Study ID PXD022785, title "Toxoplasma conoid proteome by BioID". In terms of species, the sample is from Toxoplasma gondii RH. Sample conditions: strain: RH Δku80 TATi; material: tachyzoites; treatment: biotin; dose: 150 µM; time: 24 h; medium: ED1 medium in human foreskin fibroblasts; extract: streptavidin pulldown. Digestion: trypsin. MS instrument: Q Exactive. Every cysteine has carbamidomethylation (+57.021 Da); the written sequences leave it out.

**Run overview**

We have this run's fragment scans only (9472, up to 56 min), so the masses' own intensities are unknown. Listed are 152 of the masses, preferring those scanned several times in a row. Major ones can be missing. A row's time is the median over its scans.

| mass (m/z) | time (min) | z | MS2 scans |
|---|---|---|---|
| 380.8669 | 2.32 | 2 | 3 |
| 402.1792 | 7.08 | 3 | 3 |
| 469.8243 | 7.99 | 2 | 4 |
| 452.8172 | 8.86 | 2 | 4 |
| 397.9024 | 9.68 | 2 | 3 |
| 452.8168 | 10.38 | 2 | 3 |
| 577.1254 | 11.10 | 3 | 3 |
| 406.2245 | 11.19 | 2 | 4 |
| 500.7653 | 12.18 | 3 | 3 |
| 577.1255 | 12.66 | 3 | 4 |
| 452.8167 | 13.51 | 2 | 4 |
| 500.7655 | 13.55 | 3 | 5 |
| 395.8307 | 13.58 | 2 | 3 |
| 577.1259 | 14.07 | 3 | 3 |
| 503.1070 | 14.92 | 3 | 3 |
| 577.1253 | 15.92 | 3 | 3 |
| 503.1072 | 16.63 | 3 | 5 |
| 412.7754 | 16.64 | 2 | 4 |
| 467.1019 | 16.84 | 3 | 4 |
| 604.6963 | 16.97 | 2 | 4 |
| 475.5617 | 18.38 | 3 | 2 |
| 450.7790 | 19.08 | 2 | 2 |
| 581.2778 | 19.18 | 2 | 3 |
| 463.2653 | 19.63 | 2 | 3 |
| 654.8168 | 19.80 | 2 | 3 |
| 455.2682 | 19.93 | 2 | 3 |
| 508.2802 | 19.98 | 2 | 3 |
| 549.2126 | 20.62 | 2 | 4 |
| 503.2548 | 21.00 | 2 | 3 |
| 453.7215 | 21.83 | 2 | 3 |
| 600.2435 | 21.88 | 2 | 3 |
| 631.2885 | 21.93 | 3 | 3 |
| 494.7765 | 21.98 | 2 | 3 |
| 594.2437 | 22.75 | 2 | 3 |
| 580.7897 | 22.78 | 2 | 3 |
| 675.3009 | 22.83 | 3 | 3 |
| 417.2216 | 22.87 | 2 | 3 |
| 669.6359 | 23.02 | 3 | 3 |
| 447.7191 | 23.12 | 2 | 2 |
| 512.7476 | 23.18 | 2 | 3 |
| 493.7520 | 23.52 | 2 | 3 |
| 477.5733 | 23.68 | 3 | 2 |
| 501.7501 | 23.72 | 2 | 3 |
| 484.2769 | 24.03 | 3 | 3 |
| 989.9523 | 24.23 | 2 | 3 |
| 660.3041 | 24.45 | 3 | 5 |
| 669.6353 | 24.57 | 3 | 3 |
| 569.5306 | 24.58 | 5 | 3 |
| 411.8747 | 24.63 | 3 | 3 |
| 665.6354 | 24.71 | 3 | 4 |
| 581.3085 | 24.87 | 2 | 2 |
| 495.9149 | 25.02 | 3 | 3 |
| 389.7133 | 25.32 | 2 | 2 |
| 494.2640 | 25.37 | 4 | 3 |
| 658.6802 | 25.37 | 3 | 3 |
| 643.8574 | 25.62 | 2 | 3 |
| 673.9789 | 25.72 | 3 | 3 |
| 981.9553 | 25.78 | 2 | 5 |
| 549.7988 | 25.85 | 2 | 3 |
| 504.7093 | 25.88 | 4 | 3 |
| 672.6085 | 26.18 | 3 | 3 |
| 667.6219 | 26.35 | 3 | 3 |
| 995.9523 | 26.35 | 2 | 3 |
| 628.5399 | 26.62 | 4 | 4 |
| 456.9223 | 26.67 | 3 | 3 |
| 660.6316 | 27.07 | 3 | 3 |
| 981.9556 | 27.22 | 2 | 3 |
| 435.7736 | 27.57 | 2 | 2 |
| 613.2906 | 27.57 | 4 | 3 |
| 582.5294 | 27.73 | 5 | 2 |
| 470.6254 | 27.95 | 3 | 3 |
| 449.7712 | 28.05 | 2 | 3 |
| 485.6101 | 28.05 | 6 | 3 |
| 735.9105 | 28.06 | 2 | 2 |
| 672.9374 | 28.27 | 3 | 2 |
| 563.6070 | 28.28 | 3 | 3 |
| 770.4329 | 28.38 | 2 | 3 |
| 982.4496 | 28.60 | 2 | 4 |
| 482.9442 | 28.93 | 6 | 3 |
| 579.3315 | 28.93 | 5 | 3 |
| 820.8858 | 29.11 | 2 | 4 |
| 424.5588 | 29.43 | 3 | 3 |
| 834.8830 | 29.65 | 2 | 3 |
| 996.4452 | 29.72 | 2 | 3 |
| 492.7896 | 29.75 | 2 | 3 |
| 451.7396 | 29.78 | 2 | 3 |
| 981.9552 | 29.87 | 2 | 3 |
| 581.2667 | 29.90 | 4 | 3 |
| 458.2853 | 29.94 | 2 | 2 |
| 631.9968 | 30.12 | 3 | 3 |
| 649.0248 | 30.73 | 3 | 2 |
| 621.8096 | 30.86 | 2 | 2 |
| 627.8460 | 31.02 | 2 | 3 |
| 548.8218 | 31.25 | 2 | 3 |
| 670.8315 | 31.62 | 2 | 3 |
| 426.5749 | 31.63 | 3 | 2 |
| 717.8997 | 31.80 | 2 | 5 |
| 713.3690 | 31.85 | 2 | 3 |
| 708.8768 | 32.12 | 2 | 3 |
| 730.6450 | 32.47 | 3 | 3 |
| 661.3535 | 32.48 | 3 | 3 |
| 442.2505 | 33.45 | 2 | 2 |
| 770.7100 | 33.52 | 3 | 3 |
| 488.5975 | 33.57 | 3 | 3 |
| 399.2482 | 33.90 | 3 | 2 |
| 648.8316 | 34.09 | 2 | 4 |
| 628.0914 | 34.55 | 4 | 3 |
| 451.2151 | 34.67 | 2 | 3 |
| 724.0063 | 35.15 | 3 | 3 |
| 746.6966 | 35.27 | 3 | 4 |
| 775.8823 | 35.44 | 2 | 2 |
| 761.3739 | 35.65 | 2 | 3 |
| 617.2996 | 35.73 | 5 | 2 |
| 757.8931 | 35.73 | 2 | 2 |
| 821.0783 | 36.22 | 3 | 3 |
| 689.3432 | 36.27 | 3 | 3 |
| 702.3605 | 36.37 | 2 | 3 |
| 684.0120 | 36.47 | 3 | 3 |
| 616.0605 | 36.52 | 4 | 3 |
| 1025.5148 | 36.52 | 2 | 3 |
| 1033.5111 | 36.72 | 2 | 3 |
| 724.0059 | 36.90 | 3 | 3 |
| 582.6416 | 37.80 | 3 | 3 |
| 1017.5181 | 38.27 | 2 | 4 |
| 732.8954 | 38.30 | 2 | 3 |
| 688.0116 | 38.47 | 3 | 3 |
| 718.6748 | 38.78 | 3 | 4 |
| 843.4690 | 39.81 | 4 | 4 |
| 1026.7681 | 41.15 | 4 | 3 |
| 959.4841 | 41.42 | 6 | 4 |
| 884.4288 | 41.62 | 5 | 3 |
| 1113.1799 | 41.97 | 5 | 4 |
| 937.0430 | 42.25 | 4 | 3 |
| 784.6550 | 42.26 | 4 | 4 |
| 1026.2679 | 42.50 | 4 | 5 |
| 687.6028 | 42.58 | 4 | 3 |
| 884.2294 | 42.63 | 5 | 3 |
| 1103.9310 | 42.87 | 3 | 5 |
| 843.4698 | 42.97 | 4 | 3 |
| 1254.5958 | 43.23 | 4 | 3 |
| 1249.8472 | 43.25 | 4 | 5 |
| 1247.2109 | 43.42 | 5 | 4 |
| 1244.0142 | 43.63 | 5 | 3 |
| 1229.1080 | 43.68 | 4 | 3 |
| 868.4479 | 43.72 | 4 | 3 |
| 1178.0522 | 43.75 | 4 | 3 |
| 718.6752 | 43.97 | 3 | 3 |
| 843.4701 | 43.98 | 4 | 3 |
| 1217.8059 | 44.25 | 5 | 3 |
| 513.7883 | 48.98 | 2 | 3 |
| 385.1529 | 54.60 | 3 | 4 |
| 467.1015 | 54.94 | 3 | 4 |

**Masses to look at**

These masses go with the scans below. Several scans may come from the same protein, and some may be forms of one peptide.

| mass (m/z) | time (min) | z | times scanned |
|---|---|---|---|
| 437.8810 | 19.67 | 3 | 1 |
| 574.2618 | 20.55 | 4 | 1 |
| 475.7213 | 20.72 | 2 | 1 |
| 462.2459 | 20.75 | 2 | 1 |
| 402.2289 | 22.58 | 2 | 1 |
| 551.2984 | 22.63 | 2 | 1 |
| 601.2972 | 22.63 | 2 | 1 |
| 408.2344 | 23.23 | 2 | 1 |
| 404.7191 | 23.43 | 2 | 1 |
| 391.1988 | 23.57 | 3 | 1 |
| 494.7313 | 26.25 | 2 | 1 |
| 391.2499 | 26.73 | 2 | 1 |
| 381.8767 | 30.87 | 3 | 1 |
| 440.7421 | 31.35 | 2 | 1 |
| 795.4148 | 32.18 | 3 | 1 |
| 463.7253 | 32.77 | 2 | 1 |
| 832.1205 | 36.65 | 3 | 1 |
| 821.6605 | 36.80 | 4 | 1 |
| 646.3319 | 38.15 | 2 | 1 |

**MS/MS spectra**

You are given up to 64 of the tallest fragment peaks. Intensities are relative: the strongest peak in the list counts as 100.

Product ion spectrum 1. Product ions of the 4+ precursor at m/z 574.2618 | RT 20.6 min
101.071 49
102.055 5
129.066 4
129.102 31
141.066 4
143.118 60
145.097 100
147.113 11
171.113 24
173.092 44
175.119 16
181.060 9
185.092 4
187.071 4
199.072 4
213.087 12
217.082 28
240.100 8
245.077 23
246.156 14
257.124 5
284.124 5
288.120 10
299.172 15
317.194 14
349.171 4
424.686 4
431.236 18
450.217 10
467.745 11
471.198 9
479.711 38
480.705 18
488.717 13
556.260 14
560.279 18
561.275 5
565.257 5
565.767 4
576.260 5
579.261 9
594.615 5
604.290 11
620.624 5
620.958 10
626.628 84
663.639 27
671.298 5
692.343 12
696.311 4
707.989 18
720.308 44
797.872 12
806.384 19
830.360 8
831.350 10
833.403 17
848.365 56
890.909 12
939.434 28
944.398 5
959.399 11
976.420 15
Annotated peaks: imm. E (102.055) | y1-H2O (129.102) | a2 (145.097) | y1 (147.113) | b2 (173.092) | PDA internal (284.124) | b3 (288.120) | y3 (349.171) | y4 (450.217) | y8^2 (467.745) | y5 (579.261) | y11^2 (604.290) | y18^3 (626.628) | y6 (692.343) | y13-H2O^2 (696.311) | y20^3 (707.989) | y15^2 (797.872) | y7 (806.384) | y16^2 (833.403) | y17^2 (890.909) | y18^2 (939.434)
Candidates, best first:
  TADEPDAGKSDSADKNIETSDK | 99%
Protein: Kelch motif domain-containing protein (BN1205_026490, B6KJ31)

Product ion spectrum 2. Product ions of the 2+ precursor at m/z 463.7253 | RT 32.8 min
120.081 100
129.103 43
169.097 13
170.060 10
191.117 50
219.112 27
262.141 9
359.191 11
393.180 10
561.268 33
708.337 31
Annotated peaks: imm. F (120.081) | y1-H2O (129.103) | PA internal (169.097) | a2 (191.117) | b2 (219.112) | y2 (262.141) | y3 (393.180) | y5 (561.268) | y6 (708.337)
Candidates, best first:
  AFFPAMDK | 99%
Protein: Choline transporter-like protein (BN1205_051530, B9Q3S1)

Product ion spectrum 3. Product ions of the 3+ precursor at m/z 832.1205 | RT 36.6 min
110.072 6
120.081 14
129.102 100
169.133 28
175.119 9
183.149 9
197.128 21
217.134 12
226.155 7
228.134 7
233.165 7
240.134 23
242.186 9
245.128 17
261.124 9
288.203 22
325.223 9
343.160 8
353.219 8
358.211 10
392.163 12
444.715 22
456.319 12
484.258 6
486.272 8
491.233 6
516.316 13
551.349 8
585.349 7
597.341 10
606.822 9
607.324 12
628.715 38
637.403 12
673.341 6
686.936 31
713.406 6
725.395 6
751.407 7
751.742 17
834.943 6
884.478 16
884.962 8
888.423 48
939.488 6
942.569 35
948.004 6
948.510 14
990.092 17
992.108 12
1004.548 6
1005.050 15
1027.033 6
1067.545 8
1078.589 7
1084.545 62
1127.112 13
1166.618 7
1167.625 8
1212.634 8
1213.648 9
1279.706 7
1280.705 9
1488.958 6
Annotated peaks: nothing assigned
Candidates, best first: not identified

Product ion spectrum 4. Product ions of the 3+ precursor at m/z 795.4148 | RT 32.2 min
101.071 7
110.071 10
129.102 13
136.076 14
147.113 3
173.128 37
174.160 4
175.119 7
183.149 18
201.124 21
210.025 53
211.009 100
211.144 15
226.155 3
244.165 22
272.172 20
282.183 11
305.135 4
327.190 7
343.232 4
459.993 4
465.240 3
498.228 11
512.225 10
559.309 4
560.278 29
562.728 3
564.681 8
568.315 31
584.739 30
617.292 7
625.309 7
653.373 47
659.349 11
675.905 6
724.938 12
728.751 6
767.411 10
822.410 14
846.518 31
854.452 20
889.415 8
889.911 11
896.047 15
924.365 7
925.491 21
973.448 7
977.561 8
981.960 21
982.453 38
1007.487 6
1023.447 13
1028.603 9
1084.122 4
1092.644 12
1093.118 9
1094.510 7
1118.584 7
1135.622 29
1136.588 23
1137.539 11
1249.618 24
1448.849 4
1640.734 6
Annotated peaks: imm. Q (101.071) | imm. H (110.071) | y1 (175.119) | y2 (272.172) | PLA internal (282.183) | y6^2 (327.190) | b9^2 (512.225) | y11-H2O^2 (559.309) | y11^2 (568.315) | b11^2 (625.309) | y6 (653.373) | y7 (767.411) | y8 (854.452) | y9 (925.491) | b9 (1023.447) | y11-NH3 (1118.584) | y11 (1135.622) | b11 (1249.618)
Candidates, best first:
  SEQNEAHQVLLPLASNPANVPR | 90%
Protein: Exportin 7, putative (BN1205_053090, B9PYV2)

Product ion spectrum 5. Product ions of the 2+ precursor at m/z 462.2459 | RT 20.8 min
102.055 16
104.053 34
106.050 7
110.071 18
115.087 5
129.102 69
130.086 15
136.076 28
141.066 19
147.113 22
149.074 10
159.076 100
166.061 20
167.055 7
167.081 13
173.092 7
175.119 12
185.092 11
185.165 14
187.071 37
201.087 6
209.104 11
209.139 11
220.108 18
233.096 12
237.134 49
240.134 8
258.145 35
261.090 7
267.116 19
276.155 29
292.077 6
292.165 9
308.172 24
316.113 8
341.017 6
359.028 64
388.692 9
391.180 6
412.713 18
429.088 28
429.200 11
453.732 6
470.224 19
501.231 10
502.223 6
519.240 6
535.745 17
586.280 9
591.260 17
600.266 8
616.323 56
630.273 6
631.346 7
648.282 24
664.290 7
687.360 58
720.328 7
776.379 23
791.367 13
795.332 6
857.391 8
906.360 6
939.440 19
Annotated peaks: imm. H (110.071) | y1 (175.119) | a2 (209.139) | b2 (237.134) | APA internal (240.134) | b3 (308.172) | y7^2 (412.713) | precursor-NH3^2 (453.732) | y5 (616.323) | y6 (687.360)
Candidates, best first:
  VHAPACLR | 95%
Protein: Choline transporter-like protein (BN1205_051530, B9Q3S1)
Probably mixed in: DAEMYKEQDEK/3 at m/z 462.53, with y1 (147.113) | b2 (187.071) | y2 (276.155) | b3 (316.113) | y3 (391.180) | y4 (519.240) | y5 (648.282) | y6 (776.379) | y7 (939.440)

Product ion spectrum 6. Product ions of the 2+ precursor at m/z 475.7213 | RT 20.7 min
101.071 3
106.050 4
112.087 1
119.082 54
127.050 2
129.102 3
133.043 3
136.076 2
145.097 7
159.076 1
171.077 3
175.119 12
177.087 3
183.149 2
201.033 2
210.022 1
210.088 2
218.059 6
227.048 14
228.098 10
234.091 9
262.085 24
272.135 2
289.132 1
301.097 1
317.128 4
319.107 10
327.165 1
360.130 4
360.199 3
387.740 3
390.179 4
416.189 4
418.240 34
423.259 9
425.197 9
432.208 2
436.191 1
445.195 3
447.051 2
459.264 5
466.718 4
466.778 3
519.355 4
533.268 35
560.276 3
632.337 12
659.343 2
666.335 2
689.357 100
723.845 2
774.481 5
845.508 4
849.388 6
Annotated peaks: imm. R-NH3 (112.087) | imm. C(cam) (133.043) | y1 (175.119) | CG internal (218.059) | a2 (234.091) | b2 (262.085) | b3-H2O (301.097) | CGV internal (317.128) | b3 (319.107) | y8-H2O^2 (416.189) | y4 (418.240) | y8^2 (425.197) | precursor-H2O^2 (466.718) | y5 (533.268) | y6 (632.337) | y7 (689.357) | y8 (849.388)
Candidates, best first:
  TCGVDGSVR | 99%
Protein: Choline transporter-like protein (BN1205_051530, B9Q3S1)

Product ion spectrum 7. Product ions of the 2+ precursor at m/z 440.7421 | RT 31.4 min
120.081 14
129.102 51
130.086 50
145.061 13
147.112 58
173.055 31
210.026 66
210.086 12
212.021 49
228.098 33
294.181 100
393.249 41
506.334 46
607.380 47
Annotated peaks: imm. F (120.081) | y1-H2O (129.102) | y1-NH3 (130.086) | a2 (145.061) | y1 (147.112) | b2 (173.055) | y2 (294.181) | y3 (393.249) | y4 (506.334) | y5 (607.380)
Candidates, best first:
  DGTTLVFK | 99%
Protein: Trans-2,3-enoyl-CoA reductase, putative (BN1205_032720, A0A0F7USI8)

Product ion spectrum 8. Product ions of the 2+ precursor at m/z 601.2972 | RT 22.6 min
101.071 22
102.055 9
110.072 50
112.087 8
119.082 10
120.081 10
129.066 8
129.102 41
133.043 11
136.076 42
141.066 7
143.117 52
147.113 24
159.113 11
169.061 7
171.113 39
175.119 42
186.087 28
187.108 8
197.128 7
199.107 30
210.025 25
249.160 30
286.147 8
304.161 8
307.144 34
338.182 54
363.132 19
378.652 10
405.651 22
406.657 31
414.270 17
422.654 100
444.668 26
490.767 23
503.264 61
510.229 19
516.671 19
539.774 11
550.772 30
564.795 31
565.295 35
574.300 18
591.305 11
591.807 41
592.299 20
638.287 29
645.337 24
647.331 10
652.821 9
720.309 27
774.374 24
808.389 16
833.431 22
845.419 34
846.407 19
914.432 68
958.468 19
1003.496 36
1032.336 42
Annotated peaks: imm. E (102.055) | y1-H2O (129.102) | imm. C(cam) (133.043) | y1 (147.113) | a2 (171.113) | b2 (199.107) | y2 (307.144) | y4 (503.264) | y11^2 (550.772) | y5 (574.300) | precursor-H2O^2 (592.299) | y6 (645.337) | y7 (774.374) | y8 (845.419) | y10 (1003.496)
Candidates, best first:
  TPSAAEAAPVCK | 99%
Protein: Elongation of fatty acids protein (BN1205_057130, B9QJ09)

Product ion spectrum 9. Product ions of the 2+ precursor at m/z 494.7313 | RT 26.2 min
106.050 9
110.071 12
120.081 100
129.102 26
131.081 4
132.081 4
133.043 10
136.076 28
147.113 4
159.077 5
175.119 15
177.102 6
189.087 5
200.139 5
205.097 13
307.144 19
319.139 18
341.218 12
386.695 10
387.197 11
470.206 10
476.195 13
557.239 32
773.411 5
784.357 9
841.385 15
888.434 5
Annotated peaks: imm. F (120.081) | y1-H2O (129.102) | imm. C(cam) (133.043) | imm. Y (136.076) | y1 (147.113) | a2 (177.102) | b2 (205.097) | y2 (307.144) | b3 (319.139) | y3 (470.206) | y4 (557.239) | y6 (784.357) | y7 (841.385)
Candidates, best first:
  FGNISYCK | 99%
Protein: Thioredoxin domain-containing protein (TGRH88_034640, A0A7J6K6F0)

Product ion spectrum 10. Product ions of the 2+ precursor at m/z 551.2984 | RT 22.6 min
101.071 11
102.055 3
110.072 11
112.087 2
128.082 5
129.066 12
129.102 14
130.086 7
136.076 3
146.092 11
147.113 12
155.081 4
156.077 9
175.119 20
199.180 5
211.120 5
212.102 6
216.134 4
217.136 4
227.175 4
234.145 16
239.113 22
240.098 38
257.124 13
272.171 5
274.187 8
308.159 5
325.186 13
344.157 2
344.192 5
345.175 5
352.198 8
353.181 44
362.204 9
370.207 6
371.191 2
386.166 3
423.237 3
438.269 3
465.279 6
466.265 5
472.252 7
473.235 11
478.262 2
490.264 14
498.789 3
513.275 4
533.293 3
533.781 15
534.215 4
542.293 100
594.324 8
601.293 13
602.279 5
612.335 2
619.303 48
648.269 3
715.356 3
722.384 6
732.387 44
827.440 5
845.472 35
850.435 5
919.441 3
Annotated peaks: a1 (101.071) | imm. E (102.055) | y1-H2O (129.102) | y1-NH3 (130.086) | y1 (147.113) | LL-CO internal (199.180) | y2-H2O (216.134) | LL internal (227.175) | y2 (234.145) | b2-H2O (239.113) | b2-NH3 (240.098) | b2 (257.124) | QQS internal (344.157) | y3-H2O (344.192) | y3-NH3 (345.175) | b3-H2O (352.198) | b3-NH3 (353.181) | y3 (362.204) | b3 (370.207) | LEQ internal (371.191) | EQQ internal (386.166) | y7^2 (423.237) | b4-H2O (465.279) | b4-NH3 (466.265) | y4-H2O (472.252) | y4-NH3 (473.235) | y8-H2O^2 (478.262) | y4 (490.264) | precursor-H2O^2 (542.293) | b5-H2O (594.324) | y5-H2O (601.293) | y5-NH3 (602.279) | b5 (612.335) | y5 (619.303) | y6-NH3 (715.356) | b6-H2O (722.384) | y6 (732.387) | y7 (845.472) | b7-H2O (850.435)
Candidates, best first:
  QQLLEQQSK | 99%
Protein: Exportin 7, putative (BN1205_053090, B9PYV2)

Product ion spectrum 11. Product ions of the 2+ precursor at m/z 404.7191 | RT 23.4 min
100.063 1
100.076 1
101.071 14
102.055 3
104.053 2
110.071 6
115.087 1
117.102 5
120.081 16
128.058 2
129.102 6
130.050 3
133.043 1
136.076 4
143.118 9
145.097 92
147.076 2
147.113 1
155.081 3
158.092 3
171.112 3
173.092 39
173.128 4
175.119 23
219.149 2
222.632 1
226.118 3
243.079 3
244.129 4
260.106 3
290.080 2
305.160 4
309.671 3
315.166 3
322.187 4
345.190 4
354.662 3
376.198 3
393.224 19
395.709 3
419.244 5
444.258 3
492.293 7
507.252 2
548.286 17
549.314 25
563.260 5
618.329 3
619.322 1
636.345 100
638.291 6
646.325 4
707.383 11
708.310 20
Annotated peaks: imm. F (120.081) | VA-CO internal (143.118) | a2 (145.097) | b2-H2O (155.081) | y1-NH3 (158.092) | VA internal (171.112) | b2 (173.092) | y1 (175.119) | SGV-H2O internal (226.118) | SGV internal (244.129) | y2-NH3 (305.160) | y6-H2O^2 (309.671) | ASGV internal (315.166) | y2 (322.187) | y7-H2O^2 (345.190) | y3-NH3 (376.198) | y3 (393.224) | precursor-H2O^2 (395.709) | y4 (492.293) | y5 (549.314) | y6-NH3 (619.322) | y6 (636.345) | y7 (707.383)
Candidates, best first:
  TASGVAFR | 99%
Protein: Thioredoxin domain-containing protein (TGRH88_034640, A0A7J6K6F0)

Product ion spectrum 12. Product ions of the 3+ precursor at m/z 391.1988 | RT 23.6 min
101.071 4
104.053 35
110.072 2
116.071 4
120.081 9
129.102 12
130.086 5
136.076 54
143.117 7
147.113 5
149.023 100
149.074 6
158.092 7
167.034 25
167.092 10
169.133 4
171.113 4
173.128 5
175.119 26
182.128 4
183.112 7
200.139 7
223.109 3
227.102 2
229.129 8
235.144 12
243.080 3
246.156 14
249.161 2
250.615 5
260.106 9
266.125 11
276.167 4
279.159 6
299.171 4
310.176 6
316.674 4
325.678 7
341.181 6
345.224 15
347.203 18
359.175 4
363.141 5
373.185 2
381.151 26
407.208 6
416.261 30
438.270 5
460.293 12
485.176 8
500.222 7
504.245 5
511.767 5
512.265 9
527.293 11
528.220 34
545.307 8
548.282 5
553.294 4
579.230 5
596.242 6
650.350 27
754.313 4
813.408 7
Annotated peaks: imm. Q (101.071) | imm. M (104.053) | y1-H2O (129.102) | y1-NH3 (130.086) | imm. Y (136.076) | y1 (147.113) | b2-NH3 (243.080) | b2 (260.106) | y2 (310.176) | y5-H2O^2 (316.674) | y5^2 (325.678) | PDK internal (341.181) | b3 (359.175) | y6^2 (407.208) | y3 (438.270) | YPDK internal (504.245) | y8-H2O^2 (511.767) | y8-NH3^2 (512.265) | y4 (553.294) | y5 (650.350) | y6 (813.408)
Candidates, best first:
  MQVYPDKYK | 99%
Protein: Phosphate carrier protein, putative (BN1205_029620, B9PRN1)

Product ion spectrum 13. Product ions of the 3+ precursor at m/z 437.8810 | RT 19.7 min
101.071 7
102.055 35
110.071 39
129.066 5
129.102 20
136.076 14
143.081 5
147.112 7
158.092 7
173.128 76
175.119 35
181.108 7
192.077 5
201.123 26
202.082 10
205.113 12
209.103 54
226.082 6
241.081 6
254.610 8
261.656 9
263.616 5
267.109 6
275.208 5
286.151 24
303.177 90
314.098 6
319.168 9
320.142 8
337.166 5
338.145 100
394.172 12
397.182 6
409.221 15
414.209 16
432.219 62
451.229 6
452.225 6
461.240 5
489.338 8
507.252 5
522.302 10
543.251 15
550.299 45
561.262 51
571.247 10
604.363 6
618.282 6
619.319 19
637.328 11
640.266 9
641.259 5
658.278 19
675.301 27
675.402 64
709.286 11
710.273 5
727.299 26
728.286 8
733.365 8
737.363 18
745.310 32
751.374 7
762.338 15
Annotated peaks: imm. Q (101.071) | imm. E (102.055) | imm. H (110.071) | y1-NH3 (158.092) | LS-CO internal (173.128) | y1 (175.119) | a2 (181.108) | LS internal (201.123) | SN internal (202.082) | b2 (209.103) | HE internal (267.109) | y2-NH3 (286.151) | y2 (303.177) | b6^2 (319.168) | b3 (338.145) | y3-H2O (414.209) | y3 (432.219) | a5 (522.302) | y4-H2O (543.251) | b5 (550.299) | y4 (561.262) | b6-H2O (619.319) | b6 (637.328) | y5-NH3 (658.278) | y5 (675.301) | b7-H2O (733.365) | y6-NH3 (745.310) | b7 (751.374) | y6 (762.338)
Candidates, best first:
  AHEVLSNEEQR | 99%
Protein: Thioredoxin domain-containing protein (TGRH88_034640, A0A7J6K6F0)

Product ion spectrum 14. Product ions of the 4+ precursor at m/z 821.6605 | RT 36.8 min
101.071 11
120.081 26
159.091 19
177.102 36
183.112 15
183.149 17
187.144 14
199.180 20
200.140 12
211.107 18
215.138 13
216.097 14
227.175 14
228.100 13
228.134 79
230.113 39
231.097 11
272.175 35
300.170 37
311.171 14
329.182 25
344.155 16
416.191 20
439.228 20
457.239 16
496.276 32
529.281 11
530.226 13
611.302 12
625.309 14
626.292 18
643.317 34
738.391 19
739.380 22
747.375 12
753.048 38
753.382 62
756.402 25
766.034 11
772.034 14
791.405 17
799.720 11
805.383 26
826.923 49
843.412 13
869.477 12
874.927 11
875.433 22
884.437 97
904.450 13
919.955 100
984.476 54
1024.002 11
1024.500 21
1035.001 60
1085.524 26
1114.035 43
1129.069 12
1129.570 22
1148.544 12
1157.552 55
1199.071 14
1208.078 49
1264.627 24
Annotated peaks: nothing assigned
Candidates, best first: unassigned

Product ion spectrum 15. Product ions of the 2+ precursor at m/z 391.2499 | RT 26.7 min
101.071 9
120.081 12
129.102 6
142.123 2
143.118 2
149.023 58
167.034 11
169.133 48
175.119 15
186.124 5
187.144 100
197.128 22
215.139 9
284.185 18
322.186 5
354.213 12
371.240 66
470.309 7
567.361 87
Annotated peaks: y1 (175.119) | a2 (187.144) | b2-H2O (197.128) | b2 (215.139) | y5^2 (284.185) | y3-NH3 (354.213) | y3 (371.240) | y4 (470.309) | y5 (567.361)
Candidates, best first:
  TIPVPVR | 95%
Protein: Choline transporter-like protein (BN1205_051530, B9Q3S1)

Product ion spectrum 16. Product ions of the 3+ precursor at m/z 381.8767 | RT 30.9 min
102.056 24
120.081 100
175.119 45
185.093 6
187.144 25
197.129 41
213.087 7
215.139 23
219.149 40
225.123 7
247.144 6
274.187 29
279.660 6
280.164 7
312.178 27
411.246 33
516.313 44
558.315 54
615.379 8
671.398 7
Annotated peaks: a1 (102.056) | imm. F (120.081) | y1 (175.119) | a2 (215.139) | FV-CO internal (219.149) | b2-H2O (225.123) | FV internal (247.144) | y4^2 (279.660) | y2 (312.178) | y3 (411.246) | y4 (558.315) | y5 (671.398)
Candidates, best first:
  ELETLFVHR | 99%
Protein: Trans-2,3-enoyl-CoA reductase, putative (BN1205_032720, A0A0F7USI8)

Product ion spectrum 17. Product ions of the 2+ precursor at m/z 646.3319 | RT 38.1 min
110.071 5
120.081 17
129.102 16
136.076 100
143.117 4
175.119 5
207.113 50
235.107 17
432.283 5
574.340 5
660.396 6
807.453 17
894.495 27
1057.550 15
Annotated peaks: imm. F (120.081) | y1-H2O (129.102) | imm. Y (136.076) | a2 (207.113) | b2 (235.107) | y4 (432.283) | y6 (660.396) | y7 (807.453) | y8 (894.495) | y9 (1057.550)
Candidates, best first:
  AYYSFLDLATK | 99%
Protein: Exportin 7, putative (BN1205_053090, B9PYV2)

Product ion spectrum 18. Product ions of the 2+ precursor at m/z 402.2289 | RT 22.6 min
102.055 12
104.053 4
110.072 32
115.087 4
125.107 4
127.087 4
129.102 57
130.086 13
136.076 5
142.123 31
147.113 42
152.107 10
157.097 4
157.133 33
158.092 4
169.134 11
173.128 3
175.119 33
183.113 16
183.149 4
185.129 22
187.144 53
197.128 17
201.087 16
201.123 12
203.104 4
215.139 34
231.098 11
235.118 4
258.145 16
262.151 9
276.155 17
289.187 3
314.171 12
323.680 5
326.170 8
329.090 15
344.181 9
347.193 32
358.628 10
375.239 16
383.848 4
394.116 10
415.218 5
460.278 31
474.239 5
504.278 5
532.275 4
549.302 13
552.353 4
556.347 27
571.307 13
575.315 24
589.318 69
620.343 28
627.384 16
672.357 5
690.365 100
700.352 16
Annotated peaks: imm. E (102.055) | y1-H2O (129.102) | y1-NH3 (130.086) | y1 (147.113) | LA-CO internal (157.133) | LA internal (185.129) | a2 (187.144) | b2-H2O (197.128) | AE internal (201.087) | TE-CO internal (203.104) | b2 (215.139) | TE internal (231.098) | y2-H2O (258.145) | y2 (276.155) | ELA internal (314.171) | b3-H2O (326.170) | b3 (344.181) | y3 (347.193) | TELA internal (415.218) | y4 (460.278) | y5-H2O (571.307) | y5 (589.318) | y6-H2O (672.357) | y6 (690.365)
Candidates, best first:
  LTELAEK | 99%
Protein: Thioredoxin domain-containing protein (TGRH88_034640, A0A7J6K6F0)

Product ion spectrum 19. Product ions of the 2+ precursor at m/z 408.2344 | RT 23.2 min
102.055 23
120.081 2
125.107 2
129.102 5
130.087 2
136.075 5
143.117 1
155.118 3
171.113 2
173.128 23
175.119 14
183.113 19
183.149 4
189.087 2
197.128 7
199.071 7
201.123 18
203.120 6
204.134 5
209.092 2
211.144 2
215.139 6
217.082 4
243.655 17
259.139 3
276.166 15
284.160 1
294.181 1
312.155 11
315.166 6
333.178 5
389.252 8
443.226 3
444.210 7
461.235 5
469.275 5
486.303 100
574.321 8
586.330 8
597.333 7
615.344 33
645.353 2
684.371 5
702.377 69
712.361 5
Annotated peaks: imm. E (102.055) | a2 (173.128) | y1 (175.119) | b2-H2O (183.113) | PI-CO internal (183.149) | SE-CO internal (189.087) | IT-H2O internal (197.128) | SE-H2O internal (199.071) | b2 (201.123) | PI internal (211.144) | IT internal (215.139) | SE internal (217.082) | y4^2 (243.655) | y2-NH3 (259.139) | y2 (276.166) | b3-H2O (312.155) | y3 (389.252) | y4-NH3 (469.275) | y4 (486.303) | y5-H2O (597.333) | y5 (615.344) | y6-H2O (684.371) | y6 (702.377)
Candidates, best first:
  LSEPITR | 99%
Protein: Phosphate carrier protein, putative (BN1205_029620, B9PRN1)

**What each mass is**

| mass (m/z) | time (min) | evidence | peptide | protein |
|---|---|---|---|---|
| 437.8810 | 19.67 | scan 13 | AHEVLSNEEQR | Thioredoxin domain-containing protein (A0A7J6K6F0) |
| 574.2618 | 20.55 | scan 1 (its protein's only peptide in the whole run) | TADEPDAGKSDSADKNIETSDK | Kelch motif domain-containing protein (B6KJ31) (rests on one peptide) |
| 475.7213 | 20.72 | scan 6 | TCGVDGSVR | Choline transporter-like protein (B9Q3S1) |
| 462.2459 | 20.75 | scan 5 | VHAPACLR | Choline transporter-like protein (B9Q3S1) |
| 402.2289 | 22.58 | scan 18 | LTELAEK | Thioredoxin domain-containing protein (A0A7J6K6F0) |
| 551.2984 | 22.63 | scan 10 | QQLLEQQSK | Exportin 7, putative (B9PYV2) |
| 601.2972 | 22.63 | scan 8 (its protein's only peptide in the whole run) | TPSAAEAAPVCK | Elongation of fatty acids protein (B9QJ09) (rests on one peptide) |
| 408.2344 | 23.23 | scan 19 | LSEPITR | Phosphate carrier protein, putative (B9PRN1) |
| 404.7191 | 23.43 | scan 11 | TASGVAFR | Thioredoxin domain-containing protein (A0A7J6K6F0) |
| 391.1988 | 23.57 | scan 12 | MQVYPDKYK | Phosphate carrier protein, putative (B9PRN1) |
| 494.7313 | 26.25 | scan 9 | FGNISYCK | Thioredoxin domain-containing protein (A0A7J6K6F0) |
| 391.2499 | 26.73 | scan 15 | TIPVPVR | Choline transporter-like protein (B9Q3S1) |
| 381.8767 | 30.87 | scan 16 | ELETLFVHR | Trans-2,3-enoyl-CoA reductase, putative (A0A0F7USI8) |
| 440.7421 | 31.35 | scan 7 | DGTTLVFK | Trans-2,3-enoyl-CoA reductase, putative (A0A0F7USI8) |
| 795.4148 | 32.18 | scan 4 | SEQNEAHQVLLPLASNPANVPR | Exportin 7, putative (B9PYV2) |
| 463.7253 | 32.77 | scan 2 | AFFPAMDK | Choline transporter-like protein (B9Q3S1) |
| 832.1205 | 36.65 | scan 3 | unassigned | - |
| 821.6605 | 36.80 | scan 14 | unassigned | - |
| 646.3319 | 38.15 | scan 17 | AYYSFLDLATK | Exportin 7, putative (B9PYV2) |

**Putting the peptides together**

- Scans 2, 5, 6 and 15: 4 peptides of Choline transporter-like protein (BN1205_051530, B9Q3S1). These scans cover residues 119-127, 167-173, 551-558 and 669-676 of its 687 residues.
- Scans 4, 10 and 17: 3 peptides of Exportin 7, putative (BN1205_053090, B9PYV2). These scans cover residues 25-46, 970-980 and 1094-1102 of its 1147 residues.
- Scans 7 and 16: 2 peptides of Trans-2,3-enoyl-CoA reductase, putative (BN1205_032720, A0A0F7USI8). These scans cover residues 67-74 and 135-143 of its 298 residues.
- Scans 9, 11, 13 and 18: 4 peptides of Thioredoxin domain-containing protein (TGRH88_034640, A0A7J6K6F0). These scans cover residues 169-179, 333-340, 511-518 and 560-566 of its 659 residues.
- Scans 12 and 19: 2 peptides of Phosphate carrier protein, putative (BN1205_029620, B9PRN1). These scans cover residues 168-174 and 214-222 of its 479 residues.